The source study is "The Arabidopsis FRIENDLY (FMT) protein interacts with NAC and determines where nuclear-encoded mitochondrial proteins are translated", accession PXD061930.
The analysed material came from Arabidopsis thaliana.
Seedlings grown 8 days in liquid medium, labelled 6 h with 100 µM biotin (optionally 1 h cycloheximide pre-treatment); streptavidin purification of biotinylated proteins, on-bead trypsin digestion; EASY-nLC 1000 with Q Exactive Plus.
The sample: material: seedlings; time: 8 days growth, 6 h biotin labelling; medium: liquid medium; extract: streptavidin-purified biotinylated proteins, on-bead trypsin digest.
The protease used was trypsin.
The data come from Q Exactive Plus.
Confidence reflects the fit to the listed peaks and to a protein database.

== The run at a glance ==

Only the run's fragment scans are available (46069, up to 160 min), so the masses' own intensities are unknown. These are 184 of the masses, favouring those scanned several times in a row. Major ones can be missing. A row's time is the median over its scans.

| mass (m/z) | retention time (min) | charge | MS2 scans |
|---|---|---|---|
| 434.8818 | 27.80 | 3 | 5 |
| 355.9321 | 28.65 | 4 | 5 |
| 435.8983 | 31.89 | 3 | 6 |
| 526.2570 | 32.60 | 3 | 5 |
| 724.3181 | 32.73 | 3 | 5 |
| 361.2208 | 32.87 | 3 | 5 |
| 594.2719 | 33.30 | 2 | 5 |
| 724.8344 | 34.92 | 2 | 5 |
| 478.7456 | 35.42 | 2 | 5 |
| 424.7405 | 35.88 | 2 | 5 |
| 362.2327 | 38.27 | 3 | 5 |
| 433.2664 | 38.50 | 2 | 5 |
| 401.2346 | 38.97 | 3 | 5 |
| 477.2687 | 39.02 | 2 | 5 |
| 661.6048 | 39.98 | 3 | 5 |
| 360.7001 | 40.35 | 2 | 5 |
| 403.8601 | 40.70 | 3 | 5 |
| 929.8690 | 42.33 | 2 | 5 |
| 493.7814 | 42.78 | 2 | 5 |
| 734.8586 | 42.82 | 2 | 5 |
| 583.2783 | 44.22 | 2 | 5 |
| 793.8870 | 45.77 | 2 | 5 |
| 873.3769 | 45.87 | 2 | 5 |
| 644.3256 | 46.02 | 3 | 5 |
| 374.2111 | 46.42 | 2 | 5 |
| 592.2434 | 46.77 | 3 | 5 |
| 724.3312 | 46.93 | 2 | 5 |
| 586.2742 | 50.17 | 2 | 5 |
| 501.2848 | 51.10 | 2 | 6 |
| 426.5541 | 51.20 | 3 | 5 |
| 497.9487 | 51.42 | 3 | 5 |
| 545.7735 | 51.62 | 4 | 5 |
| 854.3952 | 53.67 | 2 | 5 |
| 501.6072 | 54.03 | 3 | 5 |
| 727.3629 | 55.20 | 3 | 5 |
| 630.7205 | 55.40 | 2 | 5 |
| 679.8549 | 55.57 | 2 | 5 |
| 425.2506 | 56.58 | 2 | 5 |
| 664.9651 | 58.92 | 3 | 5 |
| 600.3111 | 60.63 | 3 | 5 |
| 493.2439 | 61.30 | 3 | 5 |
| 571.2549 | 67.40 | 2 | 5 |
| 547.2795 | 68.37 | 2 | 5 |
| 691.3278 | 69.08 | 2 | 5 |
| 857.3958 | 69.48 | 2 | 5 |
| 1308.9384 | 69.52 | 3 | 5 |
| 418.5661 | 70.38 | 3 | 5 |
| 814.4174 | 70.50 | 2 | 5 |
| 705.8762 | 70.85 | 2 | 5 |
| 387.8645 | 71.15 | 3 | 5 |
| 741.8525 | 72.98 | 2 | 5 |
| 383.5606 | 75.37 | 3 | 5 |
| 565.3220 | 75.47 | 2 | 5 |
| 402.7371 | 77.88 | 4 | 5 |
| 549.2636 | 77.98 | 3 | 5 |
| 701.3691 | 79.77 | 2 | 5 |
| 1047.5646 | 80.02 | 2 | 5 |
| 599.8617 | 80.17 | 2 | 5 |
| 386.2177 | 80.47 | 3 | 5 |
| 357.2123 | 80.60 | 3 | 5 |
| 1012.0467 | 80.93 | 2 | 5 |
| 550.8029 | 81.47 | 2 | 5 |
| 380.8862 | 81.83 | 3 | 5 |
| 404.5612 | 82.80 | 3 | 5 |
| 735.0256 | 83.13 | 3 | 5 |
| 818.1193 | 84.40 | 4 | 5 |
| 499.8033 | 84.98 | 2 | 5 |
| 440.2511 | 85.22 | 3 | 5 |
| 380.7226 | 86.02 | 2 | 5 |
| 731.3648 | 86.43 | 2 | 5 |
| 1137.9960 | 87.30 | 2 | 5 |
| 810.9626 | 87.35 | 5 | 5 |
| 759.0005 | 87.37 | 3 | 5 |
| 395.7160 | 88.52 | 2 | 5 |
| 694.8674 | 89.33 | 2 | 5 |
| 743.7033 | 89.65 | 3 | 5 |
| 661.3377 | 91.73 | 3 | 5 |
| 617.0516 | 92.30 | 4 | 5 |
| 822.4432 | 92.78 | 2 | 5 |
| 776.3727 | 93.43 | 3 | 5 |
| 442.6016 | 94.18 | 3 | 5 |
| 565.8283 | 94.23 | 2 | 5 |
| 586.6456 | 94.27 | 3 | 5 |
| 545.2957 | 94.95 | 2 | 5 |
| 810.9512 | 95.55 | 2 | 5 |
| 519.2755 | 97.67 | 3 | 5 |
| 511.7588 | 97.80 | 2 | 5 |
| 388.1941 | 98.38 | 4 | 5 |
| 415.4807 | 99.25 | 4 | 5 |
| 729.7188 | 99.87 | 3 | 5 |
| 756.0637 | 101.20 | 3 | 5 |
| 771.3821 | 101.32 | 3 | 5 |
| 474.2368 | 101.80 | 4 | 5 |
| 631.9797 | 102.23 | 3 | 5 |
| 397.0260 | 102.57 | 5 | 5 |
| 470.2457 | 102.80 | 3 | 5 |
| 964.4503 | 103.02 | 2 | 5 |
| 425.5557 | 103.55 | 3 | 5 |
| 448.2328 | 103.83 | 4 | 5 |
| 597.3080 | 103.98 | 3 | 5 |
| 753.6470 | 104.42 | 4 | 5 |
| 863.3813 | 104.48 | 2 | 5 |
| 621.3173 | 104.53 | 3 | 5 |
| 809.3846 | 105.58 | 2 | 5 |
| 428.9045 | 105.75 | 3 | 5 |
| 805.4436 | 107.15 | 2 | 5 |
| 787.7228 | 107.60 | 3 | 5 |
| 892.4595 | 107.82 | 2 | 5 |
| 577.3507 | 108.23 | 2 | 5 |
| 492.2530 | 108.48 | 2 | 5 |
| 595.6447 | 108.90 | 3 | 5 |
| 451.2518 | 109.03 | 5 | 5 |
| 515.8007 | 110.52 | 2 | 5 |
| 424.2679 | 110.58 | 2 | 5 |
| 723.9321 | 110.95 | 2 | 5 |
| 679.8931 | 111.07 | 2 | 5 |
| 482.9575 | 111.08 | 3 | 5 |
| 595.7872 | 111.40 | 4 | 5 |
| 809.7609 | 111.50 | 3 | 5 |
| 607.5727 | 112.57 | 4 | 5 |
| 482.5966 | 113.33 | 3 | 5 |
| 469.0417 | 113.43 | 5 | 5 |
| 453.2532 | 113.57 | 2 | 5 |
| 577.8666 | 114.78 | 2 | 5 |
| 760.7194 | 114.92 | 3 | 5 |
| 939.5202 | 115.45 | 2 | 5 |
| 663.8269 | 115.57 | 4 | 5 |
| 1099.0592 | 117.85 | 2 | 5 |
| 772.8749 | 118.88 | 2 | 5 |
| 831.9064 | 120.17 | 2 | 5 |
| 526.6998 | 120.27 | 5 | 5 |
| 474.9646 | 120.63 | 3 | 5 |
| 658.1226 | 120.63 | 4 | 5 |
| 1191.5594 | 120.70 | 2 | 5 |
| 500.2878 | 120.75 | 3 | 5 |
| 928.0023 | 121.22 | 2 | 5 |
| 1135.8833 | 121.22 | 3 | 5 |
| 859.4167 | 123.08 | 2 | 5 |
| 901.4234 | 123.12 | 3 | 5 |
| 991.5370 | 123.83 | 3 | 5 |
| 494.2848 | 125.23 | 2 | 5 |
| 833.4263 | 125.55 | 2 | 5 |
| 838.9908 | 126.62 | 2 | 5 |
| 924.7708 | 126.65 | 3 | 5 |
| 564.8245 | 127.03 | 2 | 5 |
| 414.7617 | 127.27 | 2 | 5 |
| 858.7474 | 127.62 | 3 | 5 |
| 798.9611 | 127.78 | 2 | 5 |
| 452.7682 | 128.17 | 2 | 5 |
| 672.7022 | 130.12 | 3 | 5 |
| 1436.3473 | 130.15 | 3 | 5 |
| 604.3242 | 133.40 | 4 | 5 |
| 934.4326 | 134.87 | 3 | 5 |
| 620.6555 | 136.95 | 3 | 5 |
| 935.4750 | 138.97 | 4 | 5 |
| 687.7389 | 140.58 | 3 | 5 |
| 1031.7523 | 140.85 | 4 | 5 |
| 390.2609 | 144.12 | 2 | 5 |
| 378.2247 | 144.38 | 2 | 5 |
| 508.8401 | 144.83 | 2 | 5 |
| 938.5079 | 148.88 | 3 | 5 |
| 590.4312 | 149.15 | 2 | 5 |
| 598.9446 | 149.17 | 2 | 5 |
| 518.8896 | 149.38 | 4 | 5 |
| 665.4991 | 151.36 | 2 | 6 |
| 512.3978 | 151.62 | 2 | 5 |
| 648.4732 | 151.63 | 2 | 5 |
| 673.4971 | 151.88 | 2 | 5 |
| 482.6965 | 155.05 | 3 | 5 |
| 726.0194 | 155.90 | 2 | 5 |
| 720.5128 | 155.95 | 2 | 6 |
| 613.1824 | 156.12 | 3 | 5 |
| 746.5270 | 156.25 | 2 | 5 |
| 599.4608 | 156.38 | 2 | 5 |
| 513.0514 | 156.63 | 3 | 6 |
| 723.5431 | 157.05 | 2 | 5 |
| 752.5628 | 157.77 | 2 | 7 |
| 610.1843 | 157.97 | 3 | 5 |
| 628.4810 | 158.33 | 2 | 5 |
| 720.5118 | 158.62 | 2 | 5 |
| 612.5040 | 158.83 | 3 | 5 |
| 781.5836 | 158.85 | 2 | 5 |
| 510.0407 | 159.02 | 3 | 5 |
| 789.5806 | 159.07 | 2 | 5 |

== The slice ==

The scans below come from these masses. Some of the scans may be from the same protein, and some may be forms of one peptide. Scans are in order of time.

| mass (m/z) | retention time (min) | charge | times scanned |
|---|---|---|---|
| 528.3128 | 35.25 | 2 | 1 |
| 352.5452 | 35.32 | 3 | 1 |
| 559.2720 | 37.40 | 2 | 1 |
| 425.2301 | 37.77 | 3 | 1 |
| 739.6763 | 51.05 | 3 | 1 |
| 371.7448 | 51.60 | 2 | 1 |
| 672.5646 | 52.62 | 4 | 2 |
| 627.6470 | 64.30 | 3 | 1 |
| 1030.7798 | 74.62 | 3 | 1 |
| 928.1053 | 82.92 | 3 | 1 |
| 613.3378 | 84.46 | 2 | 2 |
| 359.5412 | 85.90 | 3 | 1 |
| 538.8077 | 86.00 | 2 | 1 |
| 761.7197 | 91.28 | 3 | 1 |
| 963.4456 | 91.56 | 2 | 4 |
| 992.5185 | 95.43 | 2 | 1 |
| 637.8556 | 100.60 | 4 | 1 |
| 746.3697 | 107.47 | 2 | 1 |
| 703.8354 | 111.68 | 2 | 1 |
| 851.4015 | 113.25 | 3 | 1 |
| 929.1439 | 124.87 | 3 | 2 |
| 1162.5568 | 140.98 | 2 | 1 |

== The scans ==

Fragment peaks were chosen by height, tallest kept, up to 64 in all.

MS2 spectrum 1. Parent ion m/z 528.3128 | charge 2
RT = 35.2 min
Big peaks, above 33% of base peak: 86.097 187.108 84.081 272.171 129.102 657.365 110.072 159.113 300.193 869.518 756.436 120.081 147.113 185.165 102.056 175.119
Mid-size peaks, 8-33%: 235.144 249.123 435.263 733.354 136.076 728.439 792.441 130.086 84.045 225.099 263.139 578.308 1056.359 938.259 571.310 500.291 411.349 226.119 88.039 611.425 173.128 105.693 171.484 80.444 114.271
Possible sequences:
- SVLVQKEPR, probability 99%
Labelled peaks:
E-H2O immonium 84.045
K-NH3 immonium 84.081
L/I immonium 86.097
E immonium 102.056
a2 159.113
y1 175.119
b2 187.108
y2 272.171
b3 300.193
y7(2+) 435.263
y5 657.365
y6 756.436
y7 869.518

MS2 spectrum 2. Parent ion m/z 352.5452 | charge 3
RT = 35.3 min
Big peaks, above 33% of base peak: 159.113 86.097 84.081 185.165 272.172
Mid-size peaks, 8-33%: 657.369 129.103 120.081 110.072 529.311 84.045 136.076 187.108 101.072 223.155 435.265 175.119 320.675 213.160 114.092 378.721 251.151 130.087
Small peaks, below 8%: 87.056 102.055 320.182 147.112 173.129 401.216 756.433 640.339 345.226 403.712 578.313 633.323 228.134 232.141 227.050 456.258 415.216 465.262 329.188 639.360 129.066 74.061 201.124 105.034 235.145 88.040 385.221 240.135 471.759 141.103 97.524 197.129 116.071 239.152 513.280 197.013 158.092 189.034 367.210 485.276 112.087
The same neutral mass as scan 1, at another charge and at about the same time. Recurring here: that scan's b2, y1, y2, y5, y6 and y7(2+).
Possible sequences:
- SVLVQKEPR, probability 99%
Labelled peaks:
E-H2O immonium 84.045
K-NH3 immonium 84.081
L/I immonium 86.097
Q immonium 101.072
E immonium 102.055
R-NH3 immonium 112.087
y1-NH3 158.092
a2 159.113
y1 175.119
int VL-CO 185.165
b2 187.108
int VL 213.160
int VQ 228.134
y2 272.172
y5-H2O(2+) 320.182
y5-NH3(2+) 320.675
y5(2+) 329.188
y6(2+) 378.721
y3 401.216
y7(2+) 435.265
int VQKE 485.276
y4 529.311
y5-H2O 639.360
y5-NH3 640.339
y5 657.369
y6 756.433

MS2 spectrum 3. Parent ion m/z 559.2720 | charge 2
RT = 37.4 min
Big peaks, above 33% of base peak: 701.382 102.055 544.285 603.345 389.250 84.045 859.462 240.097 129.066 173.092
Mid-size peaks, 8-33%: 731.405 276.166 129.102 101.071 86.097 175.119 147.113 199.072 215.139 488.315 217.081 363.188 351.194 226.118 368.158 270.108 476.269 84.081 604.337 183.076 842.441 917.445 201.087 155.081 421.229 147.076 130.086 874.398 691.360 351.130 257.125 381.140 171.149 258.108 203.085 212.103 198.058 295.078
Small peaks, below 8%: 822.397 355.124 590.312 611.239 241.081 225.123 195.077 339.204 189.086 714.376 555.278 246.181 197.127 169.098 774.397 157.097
Possible sequences:
- EASEPQISEK, probability 99%
Labelled peaks:
E-H2O immonium 84.045
K-NH3 immonium 84.081
L/I immonium 86.097
Q immonium 101.071
a1 102.055
y1-H2O 129.102
y1-NH3 130.086
y1 147.113
a2 173.092
b2-H2O 183.076
b2 201.087
b3-H2O 270.108
int PQI 339.204
y6(2+) 351.194
y3 363.188
y4 476.269
int PQISE 555.278
y6 701.382

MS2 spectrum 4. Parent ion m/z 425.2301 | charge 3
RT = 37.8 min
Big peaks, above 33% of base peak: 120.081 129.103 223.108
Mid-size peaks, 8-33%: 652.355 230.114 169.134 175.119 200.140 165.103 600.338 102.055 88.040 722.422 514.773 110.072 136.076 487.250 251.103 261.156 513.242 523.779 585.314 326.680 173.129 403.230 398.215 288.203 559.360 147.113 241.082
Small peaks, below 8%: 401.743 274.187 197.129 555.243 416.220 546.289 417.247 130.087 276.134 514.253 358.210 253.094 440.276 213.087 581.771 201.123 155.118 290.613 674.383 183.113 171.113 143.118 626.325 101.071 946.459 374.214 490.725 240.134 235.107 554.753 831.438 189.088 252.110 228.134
Possible sequences:
- NIEDKKEELR, probability 90%
Labelled peaks:
D immonium 88.040
E immonium 102.055
y1 175.119
a2 200.140
b2 228.134
y2 288.203
y6(2+) 401.743
y3 417.247
y8-H2O(2+) 514.773
y8(2+) 523.779
y4 546.289
y5 674.383

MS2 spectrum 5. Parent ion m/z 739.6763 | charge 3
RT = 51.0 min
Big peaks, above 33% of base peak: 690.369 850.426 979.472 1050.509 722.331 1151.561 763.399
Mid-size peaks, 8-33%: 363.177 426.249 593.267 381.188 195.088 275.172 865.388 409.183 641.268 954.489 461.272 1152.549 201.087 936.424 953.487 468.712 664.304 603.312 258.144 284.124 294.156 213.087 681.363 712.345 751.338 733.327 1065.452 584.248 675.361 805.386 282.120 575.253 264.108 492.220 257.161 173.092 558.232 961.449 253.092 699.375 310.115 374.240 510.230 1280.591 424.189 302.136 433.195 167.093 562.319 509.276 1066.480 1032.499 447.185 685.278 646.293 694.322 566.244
Possible sequences:
- GHSVPDASNAETAESSNTSVQK with an M+1 precursor, probability 99%
Labelled peaks:
a2 167.093
int TA 173.092
b2 195.088
int AE 201.087
int PD 213.087
y2-H2O 257.161
y2-NH3 258.144
b3-H2O 264.108
y2 275.172
b3 282.120
int PDA 284.124
int AET 302.136
b4-H2O 363.177
y3 374.240
b4 381.188
b9-H2O(2+) 424.189
b9(2+) 433.195
y4 461.272
b10(2+) 468.712
y5 562.319
b6-H2O 575.253
b6 593.267
b7-H2O 646.293
b7 664.304
b8 751.338
y7 763.399
y8 850.426
b9 865.388
b10 936.424
y9-H2O 961.449
y9 979.472
y10-H2O 1032.499
y10 1050.509
b11 1065.452
y11 1151.561
y12 1280.591

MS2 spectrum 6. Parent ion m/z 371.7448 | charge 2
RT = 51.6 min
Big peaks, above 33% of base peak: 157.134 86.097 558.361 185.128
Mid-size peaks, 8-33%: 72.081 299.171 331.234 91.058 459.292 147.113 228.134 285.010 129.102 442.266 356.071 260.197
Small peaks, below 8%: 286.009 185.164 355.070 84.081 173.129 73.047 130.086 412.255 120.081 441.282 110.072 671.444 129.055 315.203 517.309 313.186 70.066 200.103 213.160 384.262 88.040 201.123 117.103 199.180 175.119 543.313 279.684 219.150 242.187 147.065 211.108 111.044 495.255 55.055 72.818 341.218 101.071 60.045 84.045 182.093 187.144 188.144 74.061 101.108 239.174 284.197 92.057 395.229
Possible sequences:
- ALVQALK, probability 95%
Labelled peaks:
V immonium 72.081
Q-NH3 immonium 84.045
K-NH3 immonium 84.081
L/I immonium 86.097
Q immonium 101.071
K immonium 101.108
y1-H2O 129.102
y1-NH3 130.086
y1 147.113
a2 157.134
b2 185.128
int LV-CO 185.164
int QA 200.103
int LV 213.160
int VQ 228.134
y2-H2O 242.187
y2 260.197
y5(2+) 279.684
b3 284.197
int VQA 299.171
int QAL 313.186
y3 331.234
int LVQ 341.218
a4 384.262
b4-NH3 395.229
b4 412.255
y4-H2O 441.282
y4-NH3 442.266
y4 459.292
y5 558.361
y6 671.444

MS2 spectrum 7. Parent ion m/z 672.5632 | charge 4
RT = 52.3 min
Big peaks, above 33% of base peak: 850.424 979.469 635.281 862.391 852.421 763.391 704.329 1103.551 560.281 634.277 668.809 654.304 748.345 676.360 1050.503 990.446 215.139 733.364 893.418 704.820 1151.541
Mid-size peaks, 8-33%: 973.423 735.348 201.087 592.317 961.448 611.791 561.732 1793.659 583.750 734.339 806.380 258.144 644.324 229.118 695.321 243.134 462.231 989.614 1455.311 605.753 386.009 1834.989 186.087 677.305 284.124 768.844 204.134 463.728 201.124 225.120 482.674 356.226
Possible sequences:
- VEDKGHSVPDASNAETAESSNTSVQK, probability 90%
Labelled peaks:
a2 201.124
b2 229.118
y2-NH3 258.144
int PDA 284.124
y3-H2O 356.226
b12(2+) 611.791
b13(2+) 668.809
y6 676.360
b14-H2O(2+) 695.321
b14(2+) 704.329
b7-H2O 735.348
y7 763.391
b15(2+) 768.844
y8 850.424
b8 852.421
y9-H2O 961.448
y9 979.469
y10 1050.503
y11 1151.541

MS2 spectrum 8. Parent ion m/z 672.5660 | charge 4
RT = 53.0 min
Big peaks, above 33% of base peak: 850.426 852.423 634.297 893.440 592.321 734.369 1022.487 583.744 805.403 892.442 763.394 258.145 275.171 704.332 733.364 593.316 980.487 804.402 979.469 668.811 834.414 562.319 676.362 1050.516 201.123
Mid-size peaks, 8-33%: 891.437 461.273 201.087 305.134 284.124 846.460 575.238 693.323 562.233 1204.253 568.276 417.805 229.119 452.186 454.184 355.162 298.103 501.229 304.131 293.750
Same precursor as scan 7. Shared peaks include that scan's b8, b13(2+), b14(2+), y6, y7, y8, y9 and y10.
Possible sequences:
- VEDKGHSVPDASNAETAESSNTSVQK, probability 99%
Labelled peaks:
a2 201.123
b2 229.119
y2-NH3 258.145
y2 275.171
int PDA 284.124
y4 461.273
y5 562.319
b11(2+) 568.276
b13(2+) 668.811
y6 676.362
b14(2+) 704.332
y7 763.394
b8-H2O 834.414
y8 850.426
b8 852.423
y9 979.469
y10 1050.516

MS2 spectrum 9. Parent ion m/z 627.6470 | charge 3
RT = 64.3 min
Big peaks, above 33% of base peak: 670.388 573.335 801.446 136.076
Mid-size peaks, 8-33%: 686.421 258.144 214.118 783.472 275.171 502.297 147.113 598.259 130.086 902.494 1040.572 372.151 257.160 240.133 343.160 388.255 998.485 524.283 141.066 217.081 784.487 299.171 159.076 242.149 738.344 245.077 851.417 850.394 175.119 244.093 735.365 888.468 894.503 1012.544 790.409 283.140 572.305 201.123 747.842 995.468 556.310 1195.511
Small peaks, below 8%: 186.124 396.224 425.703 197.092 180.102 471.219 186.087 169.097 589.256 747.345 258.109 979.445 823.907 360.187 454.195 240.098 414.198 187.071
Possible sequences:
- ADKKEYDETDLANIQK, probability 99%
Labelled peaks:
y1-NH3 130.086
Y immonium 136.076
y1 147.113
a2 159.076
int AN 186.087
b2 187.071
int TD 217.081
int IQ 242.149
int DE 245.077
y2-H2O 257.160
y2-NH3 258.144
y2 275.171
int LAN 299.171
y3 388.255
int DLAN 414.198
b7(2+) 425.703
y4 502.297
y5-NH3 556.310
b5 572.305
y5 573.335
b10-H2O(2+) 589.256
b10(2+) 598.259
y6 686.421
b6 735.365
b13(2+) 747.345
b13(2+) isotope 747.842
y7 801.446
b7 850.394
y8 902.494
b8 979.445
b10 1195.511

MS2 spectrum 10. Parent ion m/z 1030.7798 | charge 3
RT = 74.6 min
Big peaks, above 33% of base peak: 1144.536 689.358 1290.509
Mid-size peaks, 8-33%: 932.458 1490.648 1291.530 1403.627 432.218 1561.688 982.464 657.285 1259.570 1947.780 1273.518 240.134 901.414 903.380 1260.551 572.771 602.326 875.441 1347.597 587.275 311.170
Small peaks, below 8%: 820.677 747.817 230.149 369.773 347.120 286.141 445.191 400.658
Possible sequences:
- TKENNNSN(+0.98)GNSEPAAASGSDPDGWSAVQER, probability 75%
- TKENNN(+0.98)SNGNSEPAAASGSDPDGWSAVQER, probability 10%
- another sequence or form, probability 15%
Labelled peaks under the best match:
b2 230.149
int PAA 240.134
int PAAA 311.170
int SGSD 347.120
y3 432.218
y10(2+) 572.771
b5 587.275
y5 602.326
y6 689.358
y7 875.441
b8 903.380
y8 932.458
y10 1144.536
y11 1259.570
b12 1290.509
y13 1403.627
y14 1490.648
y15 1561.688

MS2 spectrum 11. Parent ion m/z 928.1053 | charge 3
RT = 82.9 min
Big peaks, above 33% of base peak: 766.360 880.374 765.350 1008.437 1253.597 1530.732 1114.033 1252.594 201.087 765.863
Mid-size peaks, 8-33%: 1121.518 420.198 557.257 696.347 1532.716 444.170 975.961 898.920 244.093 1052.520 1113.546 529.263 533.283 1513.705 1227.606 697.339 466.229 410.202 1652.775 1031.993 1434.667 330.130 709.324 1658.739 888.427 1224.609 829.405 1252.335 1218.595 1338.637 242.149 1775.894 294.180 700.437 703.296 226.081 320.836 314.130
Possible sequences:
- AEENIYLGPHGAPPSQLQDGGSNTSSR, probability 90%
Labelled peaks:
b2 201.087
int EN-H2O 226.081
int QL 242.149
int EN 244.093
b3 330.130
int PPSQ 410.202
b4 444.170
a5 529.263
b5 557.257
b6-NH3 703.296
y8 765.350
y15(2+) 765.863
y9 880.374
y10 1008.437
y21(2+) 1031.993
y11 1121.518
y24-NH3(2+) 1218.595
a12 1224.609
b12 1252.594
b12 isotope 1253.597
y15-NH3 1513.705
y15 1530.732

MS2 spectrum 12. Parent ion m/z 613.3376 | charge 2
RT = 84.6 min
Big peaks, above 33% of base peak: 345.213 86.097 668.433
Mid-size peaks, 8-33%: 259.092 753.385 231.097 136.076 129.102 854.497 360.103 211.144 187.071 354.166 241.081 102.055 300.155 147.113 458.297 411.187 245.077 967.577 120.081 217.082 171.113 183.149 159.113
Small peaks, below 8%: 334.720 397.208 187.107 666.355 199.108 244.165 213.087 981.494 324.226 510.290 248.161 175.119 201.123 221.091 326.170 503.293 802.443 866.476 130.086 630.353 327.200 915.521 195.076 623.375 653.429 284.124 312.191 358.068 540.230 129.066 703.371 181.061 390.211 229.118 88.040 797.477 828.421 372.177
Possible sequences:
- EELGEPIIPTK, probability 99%
Labelled peaks:
L/I immonium 86.097
a1 102.055
y1-H2O 129.102
y1-NH3 130.086
y1 147.113
int LG 171.113
int PI-CO 183.149
int GE 187.071
int PI 211.144
a2 231.097
b2-H2O 241.081
y2 248.161
b2 259.092
int GEP 284.124
int ELG 300.155
int PII 324.226
y3-H2O 327.200
y6(2+) 334.720
y3 345.213
b3-H2O 354.166
b3 372.177
int LGEP 397.208
b4-H2O 411.187
y4 458.297
b5-H2O 540.230
y6 668.433
y7 797.477
y8 854.497
y9 967.577
Likely also present: TPILVATDVAAR/2 at m/z 613.86, with y1 175.119, b2 199.108, b3 312.191, y7 703.371, y8 802.443, y9 915.521

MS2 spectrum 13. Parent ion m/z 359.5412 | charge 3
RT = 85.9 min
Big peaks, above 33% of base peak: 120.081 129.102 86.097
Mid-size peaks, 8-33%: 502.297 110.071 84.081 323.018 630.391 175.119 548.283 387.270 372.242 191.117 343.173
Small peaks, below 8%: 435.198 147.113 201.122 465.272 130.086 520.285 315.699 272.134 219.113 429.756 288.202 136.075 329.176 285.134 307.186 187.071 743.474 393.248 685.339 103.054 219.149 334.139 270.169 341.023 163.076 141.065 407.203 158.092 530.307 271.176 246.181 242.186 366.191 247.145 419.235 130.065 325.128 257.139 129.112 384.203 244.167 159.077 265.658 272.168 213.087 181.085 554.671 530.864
Possible sequences:
- FADLKDVIR, probability 99%
Labelled peaks:
K-NH3 immonium 84.081
L/I immonium 86.097
F immonium 120.081
R immonium 129.112
y1-NH3 158.092
int AD-CO 159.077
y1 175.119
int AD 187.071
a2 191.117
b2 219.113
int LK 242.186
y2-NH3 271.176
y2 288.202
y5-NH3(2+) 307.186
y5(2+) 315.699
b3 334.139
y6(2+) 372.242
y3 387.270
y7(2+) 429.756
y8(2+) 465.272
y4 502.297
y5 630.391
y6 743.474
Likely also present: RDYLHFVK/3 at m/z 359.87, with y1 147.113, y2 246.181, b2 272.134, y3 393.248, b3 435.198, y4 530.307, b4 548.283, b5 685.339

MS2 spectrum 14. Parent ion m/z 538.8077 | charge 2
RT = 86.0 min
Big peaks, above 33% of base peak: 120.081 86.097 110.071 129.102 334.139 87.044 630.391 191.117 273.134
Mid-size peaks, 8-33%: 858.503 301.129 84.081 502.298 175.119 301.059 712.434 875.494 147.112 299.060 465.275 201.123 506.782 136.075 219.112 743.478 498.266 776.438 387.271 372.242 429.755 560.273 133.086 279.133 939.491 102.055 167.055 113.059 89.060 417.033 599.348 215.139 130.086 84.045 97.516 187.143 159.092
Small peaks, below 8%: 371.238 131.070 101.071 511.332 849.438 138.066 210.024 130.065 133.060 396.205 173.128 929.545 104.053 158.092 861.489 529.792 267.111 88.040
The same neutral mass as scan 13, in a different charge state and at about the same time. Shared peaks include that scan's y1, y3, y4, y5, y6, y6(2+), y7(2+) and y8(2+).
Possible sequences:
- FADLKDVIR, probability 99%
Labelled peaks:
K-NH3 immonium 84.081
L/I immonium 86.097
D immonium 88.040
F immonium 120.081
y1-NH3 158.092
y1 175.119
a2 191.117
b2 219.112
b3 334.139
y6(2+) 372.242
y3 387.271
y7(2+) 429.755
y8(2+) 465.275
y4 502.298
y5 630.391
y6 743.478
y7 858.503
y8 929.545

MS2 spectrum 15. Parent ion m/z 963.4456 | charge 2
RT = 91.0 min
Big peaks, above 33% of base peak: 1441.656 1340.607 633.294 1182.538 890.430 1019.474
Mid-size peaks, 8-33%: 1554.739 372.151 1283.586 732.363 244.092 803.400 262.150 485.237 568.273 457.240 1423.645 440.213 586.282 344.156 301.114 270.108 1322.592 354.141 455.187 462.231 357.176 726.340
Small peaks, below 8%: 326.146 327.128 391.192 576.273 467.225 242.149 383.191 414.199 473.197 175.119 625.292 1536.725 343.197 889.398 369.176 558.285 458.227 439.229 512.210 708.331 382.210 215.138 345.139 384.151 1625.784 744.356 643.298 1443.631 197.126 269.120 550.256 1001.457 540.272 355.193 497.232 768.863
Possible sequences: unassigned

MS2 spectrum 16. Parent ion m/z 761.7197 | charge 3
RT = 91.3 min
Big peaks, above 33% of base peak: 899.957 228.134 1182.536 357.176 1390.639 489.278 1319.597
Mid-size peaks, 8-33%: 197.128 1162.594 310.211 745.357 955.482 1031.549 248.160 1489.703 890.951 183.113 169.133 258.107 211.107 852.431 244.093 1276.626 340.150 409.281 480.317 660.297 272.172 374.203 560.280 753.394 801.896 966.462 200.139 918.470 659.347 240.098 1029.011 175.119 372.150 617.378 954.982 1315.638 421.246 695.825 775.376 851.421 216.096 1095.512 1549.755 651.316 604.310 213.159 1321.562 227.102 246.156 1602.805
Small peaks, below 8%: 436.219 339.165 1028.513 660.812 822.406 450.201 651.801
Possible sequences:
- LNEQPVIVAHSENTFDGSGIR, probability 99%
Labelled peaks:
int PV-CO 169.133
y1 175.119
int PV 197.128
a2 200.139
b2-NH3 211.107
int VI 213.159
int NT 216.096
b2 228.134
int EQ-H2O 240.098
int NE 244.093
int EQ 258.107
int PVI 310.211
b3-H2O 339.165
b3-NH3 340.150
b3 357.176
int NEQ 372.150
int PVIV 409.281
int PVIVA 480.317
y5 489.278
y6 604.310
int PVIVAH 617.378
y12-NH3(2+) 651.801
b12(2+) 659.347
y12(2+) 660.297
y13(2+) 695.825
y14(2+) 745.357
y15(2+) 801.896
y16(2+) 851.421
y8 852.431
y17-H2O(2+) 890.951
y17(2+) 899.957
y18-H2O(2+) 954.982
y18-NH3(2+) 955.482
y9 966.462
y19(2+) 1028.513
y19(2+) isotope 1029.011
y10 1095.512
y11 1182.536
y12 1319.597
y13 1390.639
y14 1489.703
y15 1602.805

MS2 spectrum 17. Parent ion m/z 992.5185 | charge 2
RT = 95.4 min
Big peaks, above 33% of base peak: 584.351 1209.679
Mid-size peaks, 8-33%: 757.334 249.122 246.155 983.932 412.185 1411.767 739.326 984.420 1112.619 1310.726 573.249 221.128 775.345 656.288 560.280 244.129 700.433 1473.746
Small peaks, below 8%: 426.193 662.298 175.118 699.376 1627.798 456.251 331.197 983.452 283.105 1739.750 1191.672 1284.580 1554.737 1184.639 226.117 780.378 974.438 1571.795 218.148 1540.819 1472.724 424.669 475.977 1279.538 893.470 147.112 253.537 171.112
Possible sequences:
- (+42.01)-ADKSETTPPSIDGNVLVAK, probability 99%
Labelled peaks:
y1 147.112
int VA 171.112
y2 218.148
int DK 244.129
b4-H2O 426.193
b5 573.249
b6-H2O 656.288
b13-H2O(2+) 662.298
y7 700.433
b7-H2O 757.334
b7 775.345
y11 1112.619
y12-H2O 1191.672
y12 1209.679
b12 1284.580
y13 1310.726
y14 1411.767
y15 1540.819
b15 1554.737

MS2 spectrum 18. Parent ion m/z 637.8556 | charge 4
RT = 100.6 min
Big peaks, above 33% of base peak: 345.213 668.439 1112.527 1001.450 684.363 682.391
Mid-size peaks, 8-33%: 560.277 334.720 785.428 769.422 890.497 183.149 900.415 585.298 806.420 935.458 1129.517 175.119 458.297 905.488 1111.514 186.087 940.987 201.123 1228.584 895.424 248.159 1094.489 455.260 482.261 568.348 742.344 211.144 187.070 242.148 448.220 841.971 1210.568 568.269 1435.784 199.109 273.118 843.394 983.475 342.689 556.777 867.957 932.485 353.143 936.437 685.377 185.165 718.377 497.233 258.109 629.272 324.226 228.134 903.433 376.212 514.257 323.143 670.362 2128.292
Relative to scan 12, this peptide measures about 1322.73 Da heavier. Shared peaks include that scan's y2, y3, y4, y6 and y6(2+).
Possible sequences:
- KPAASINSPLSTREELGEPIIPTK, probability 90%
Labelled peaks:
b5(2+) 228.134
y2 248.159
int PII 324.226
y6(2+) 334.720
y3 345.213
b8-H2O(2+) 376.212
b5 455.260
y4 458.297
b6 568.348
y6 668.439
b7 682.391
int PLSTRE 684.363
b14-NH3(2+) 718.377
b8 769.422
y14(2+) 785.428
y15(2+) 841.971
b17-NH3(2+) 867.957
y16(2+) 890.497
b18-NH3(2+) 932.485
b18(2+) 940.987

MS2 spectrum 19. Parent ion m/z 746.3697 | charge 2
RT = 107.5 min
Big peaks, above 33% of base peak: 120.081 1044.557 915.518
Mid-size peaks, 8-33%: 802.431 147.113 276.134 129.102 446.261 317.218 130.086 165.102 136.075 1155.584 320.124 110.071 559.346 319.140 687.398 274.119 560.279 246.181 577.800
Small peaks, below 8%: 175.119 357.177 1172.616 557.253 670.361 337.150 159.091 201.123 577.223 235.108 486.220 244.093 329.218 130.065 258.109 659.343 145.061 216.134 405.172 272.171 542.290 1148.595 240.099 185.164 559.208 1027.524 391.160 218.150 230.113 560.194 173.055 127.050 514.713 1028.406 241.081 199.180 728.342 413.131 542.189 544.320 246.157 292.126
Possible sequences:
- GDFQELDQIEAVK, probability 99%
Labelled peaks:
F immonium 120.081
y1-H2O 129.102
y1-NH3 130.086
a2 145.061
y1 147.113
b2 173.055
int QE-CO 230.113
int QE-H2O 240.099
int DQ 244.093
y2 246.181
int QE 258.109
int FQ 276.134
a3 292.126
y3 317.218
b3 320.124
int LDQ 357.177
int DFQ 391.160
y4 446.261
int QELD 486.220
y5 559.346
b5-NH3 560.194
b5 577.223
y10-H2O(2+) 577.800
y6 687.398
y7 802.431
y8 915.518
y9-NH3 1027.524
y9 1044.557
y10-NH3 1155.584
y10 1172.616

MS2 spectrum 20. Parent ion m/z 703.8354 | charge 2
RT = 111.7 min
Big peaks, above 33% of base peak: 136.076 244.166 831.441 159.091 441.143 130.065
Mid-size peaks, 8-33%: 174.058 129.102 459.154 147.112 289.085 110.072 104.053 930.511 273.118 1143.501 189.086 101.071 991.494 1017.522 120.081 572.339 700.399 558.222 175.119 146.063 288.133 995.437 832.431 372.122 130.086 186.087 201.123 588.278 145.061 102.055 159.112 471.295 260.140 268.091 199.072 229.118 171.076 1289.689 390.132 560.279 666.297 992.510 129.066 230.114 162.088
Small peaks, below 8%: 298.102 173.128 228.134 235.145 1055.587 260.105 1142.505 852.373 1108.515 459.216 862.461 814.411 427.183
Possible sequences:
- (+42.01)-MDTSVMQTNLPK, probability 99%
Labelled peaks:
Q immonium 101.071
M immonium 104.053
y1-H2O 129.102
y1-NH3 130.086
a1 146.063
y1 147.112
b1 174.058
y2 244.166
b2 289.085
b3-H2O 372.122
b3 390.132
b4-H2O 459.154
y4 471.295
b5-H2O 558.222
y5 572.339
y6 700.399
y7-NH3 814.411
y7 831.441
y8 930.511

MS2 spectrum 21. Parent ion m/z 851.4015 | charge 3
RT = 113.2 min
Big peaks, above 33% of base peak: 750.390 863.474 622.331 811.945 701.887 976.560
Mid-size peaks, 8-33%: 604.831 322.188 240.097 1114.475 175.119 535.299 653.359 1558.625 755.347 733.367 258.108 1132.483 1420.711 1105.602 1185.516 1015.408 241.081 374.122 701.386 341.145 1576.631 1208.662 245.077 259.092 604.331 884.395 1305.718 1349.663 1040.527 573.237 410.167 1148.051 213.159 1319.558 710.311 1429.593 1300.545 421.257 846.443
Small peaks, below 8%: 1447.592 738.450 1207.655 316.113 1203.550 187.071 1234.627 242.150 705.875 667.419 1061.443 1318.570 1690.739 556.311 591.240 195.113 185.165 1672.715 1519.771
Possible sequences:
- EQTSYASHEVADEELLQSNVFR, probability 99%
Labelled peaks:
y1 175.119
int AD 187.071
b2-H2O 240.097
b2-NH3 241.081
int LQ 242.150
int DE 245.077
b2 258.108
int EE 259.092
int ADE 316.113
y2 322.188
b3-H2O 341.145
int DEE 374.122
y3 421.257
y4 535.299
b5-H2O 591.240
y5-H2O 604.331
y5 622.331
y6-NH3 733.367
y6 750.390
y7-NH3 846.443
y7 863.474
y8 976.560
b9-H2O 1015.408
y9 1105.602
b10-H2O 1114.475
b10 1132.483
y20(2+) 1148.051
b11-H2O 1185.516
y10 1234.627
b12-H2O 1300.545
b12 1318.570
y11 1349.663
y12 1420.711
b13-H2O 1429.593
b13 1447.592
y13 1519.771
b14-H2O 1558.625
b14 1576.631
b15-NH3 1672.715

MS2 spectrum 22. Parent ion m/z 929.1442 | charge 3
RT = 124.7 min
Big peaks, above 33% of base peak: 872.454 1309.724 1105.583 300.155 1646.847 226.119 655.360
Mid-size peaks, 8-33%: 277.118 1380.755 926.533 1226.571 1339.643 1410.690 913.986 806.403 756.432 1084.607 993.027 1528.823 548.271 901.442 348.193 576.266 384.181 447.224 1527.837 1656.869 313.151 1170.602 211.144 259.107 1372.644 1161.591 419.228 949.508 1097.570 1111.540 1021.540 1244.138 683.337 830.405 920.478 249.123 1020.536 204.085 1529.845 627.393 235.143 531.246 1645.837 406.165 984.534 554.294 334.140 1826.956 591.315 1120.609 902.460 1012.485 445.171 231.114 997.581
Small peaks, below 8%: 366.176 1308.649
Possible sequences:
- GLEFEPQSAGLEFAPQSAGIELNRPK, probability 99%
Labelled peaks:
int PQ 226.119
int EF-CO 249.123
int EF-H2O 259.107
int EF 277.118
b3 300.155
int PQS 313.151
a4 419.228
b4 447.224
a5 548.271
int PQSAGL 554.294
b5 576.266
y5 627.393
y12(2+) 655.360
y6 756.432
y17(2+) 913.986
y8 926.533
y18(2+) 949.508
y19(2+) 993.027
y9 997.581
y10 1084.607
y21(2+) 1105.583
b11-H2O 1111.540
y22-NH3(2+) 1161.591
y12 1309.724
y13 1380.755
y14 1527.837
y15 1656.869
y17 1826.956

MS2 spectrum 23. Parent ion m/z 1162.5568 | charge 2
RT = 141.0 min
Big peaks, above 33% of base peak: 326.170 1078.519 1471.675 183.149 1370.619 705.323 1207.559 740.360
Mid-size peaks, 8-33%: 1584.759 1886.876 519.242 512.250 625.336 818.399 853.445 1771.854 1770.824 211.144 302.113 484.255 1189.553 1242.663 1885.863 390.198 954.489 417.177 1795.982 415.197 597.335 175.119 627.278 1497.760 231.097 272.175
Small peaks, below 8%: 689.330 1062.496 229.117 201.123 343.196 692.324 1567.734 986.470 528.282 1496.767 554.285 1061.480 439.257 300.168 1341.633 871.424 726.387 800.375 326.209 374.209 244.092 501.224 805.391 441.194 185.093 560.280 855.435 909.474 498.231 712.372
Possible sequences:
- LDPIDWLTYEPYLWENEK, probability 99%
Labelled peaks:
int PI-CO 183.149
a2 201.123
int PI 211.144
b2 229.117
int EN 244.092
int WL-CO 272.175
int WL 300.168
int DW 302.113
b3 326.170
int PYL 374.209
y3 390.198
int IDW 415.197
b4 439.257
y4-H2O 501.224
int PIDW 512.250
y4 519.242
int IDWL 528.282
b5 554.285
int PIDWL 625.336
int PYLWE 689.330
y5 705.323
int PIDWLT 726.387
b6 740.360
y6 818.399
b7 853.445
b8 954.489
y8-NH3 1061.480
y8 1078.519
y9-H2O 1189.553
y9 1207.559
y10 1370.619
y11 1471.675
y12-NH3 1567.734
y12 1584.759
y13 1770.824
y14 1885.863
y14 isotope 1886.876

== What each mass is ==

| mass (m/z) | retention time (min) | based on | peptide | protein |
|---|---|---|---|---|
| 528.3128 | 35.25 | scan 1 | SVLVQKEPR | HACL |
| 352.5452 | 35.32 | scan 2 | SVLVQKEPR | HACL |
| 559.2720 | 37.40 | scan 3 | EASEPQISEK | COG1 |
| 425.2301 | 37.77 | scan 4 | NIEDKKEELR | COG1 |
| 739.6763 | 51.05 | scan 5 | GHSVPDASNAETAESSNTSVQK with an M+1 precursor | SCAR2 |
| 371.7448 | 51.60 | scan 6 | ALVQALK | Uncharacterized protein (A0A178UFW7) |
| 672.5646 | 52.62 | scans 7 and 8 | VEDKGHSVPDASNAETAESSNTSVQK | SCAR2 |
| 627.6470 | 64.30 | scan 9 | ADKKEYDETDLANIQK | F9L1.21 protein (Q9XI42) |
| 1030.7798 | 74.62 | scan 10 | TKENNNSN(+0.98)GNSEPAAASGSDPDGWSAVQER (uncertain) | Uncharacterized protein (A0A178UFW7) |
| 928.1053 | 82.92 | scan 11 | AEENIYLGPHGAPPSQLQDGGSNTSSR | hypothetical protein (A0A654GBI3) |
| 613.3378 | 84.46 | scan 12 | EELGEPIIPTK | Uncharacterized protein (A0A178UFW7) |
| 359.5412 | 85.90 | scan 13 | FADLKDVIR | Uncharacterized protein (A0A178UFW7) |
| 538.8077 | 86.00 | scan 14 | FADLKDVIR | Uncharacterized protein (A0A178UFW7) |
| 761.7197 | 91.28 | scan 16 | LNEQPVIVAHSENTFDGSGIR | EF-hand domain-containing protein (A0A178V2T0) |
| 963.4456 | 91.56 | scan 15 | unknown | - |
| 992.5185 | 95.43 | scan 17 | (+42.01)-ADKSETTPPSIDGNVLVAK | HACL |
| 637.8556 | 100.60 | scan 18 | KPAASINSPLSTREELGEPIIPTK | Uncharacterized protein (A0A178UFW7) |
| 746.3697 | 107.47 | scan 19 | GDFQELDQIEAVK | HACL |
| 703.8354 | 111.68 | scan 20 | (+42.01)-MDTSVMQTNLPK | hypothetical protein (A0A654GBI3) |
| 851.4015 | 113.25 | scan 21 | EQTSYASHEVADEELLQSNVFR | SCAR2 |
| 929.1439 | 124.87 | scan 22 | GLEFEPQSAGLEFAPQSAGIELNRPK | SCAR2 |
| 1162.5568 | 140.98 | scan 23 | LDPIDWLTYEPYLWENEK | COG1 |

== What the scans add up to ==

- Scans 1, 2, 17 and 19: 3 peptides of 2-hydroxyacyl-CoA lyase (HACL, Q9LF46). These scans cover residues 2-20, 118-130 and 413-421 of its 572 residues.
- Scans 3, 4 and 23: 3 peptides of Conserved oligomeric Golgi complex subunit 1 (COG1, Q9FFF3). These scans cover residues 50-59, 821-830 and 895-912 of its 1068 residues.
- Scans 5, 7, 8, 21 and 22: 4 peptides of Protein SCAR2 (SCAR2, Q5XPJ9). These scans cover residues 986-1033 and 1239-1264 of its 1399 residues.
- Scans 6, 10, 12, 13, 14 and 18: 5 peptides of Uncharacterized protein (AXX17_At5g05610, A0A178UFW7). These scans cover residues 542-565, 584-620 and 649-657 of its 663 residues.
- Scans 11 and 20: 2 peptides of hypothetical protein (At5g55640, A0A654GBI3). These scans cover residues 1-12 and 56-82 of its 149 residues.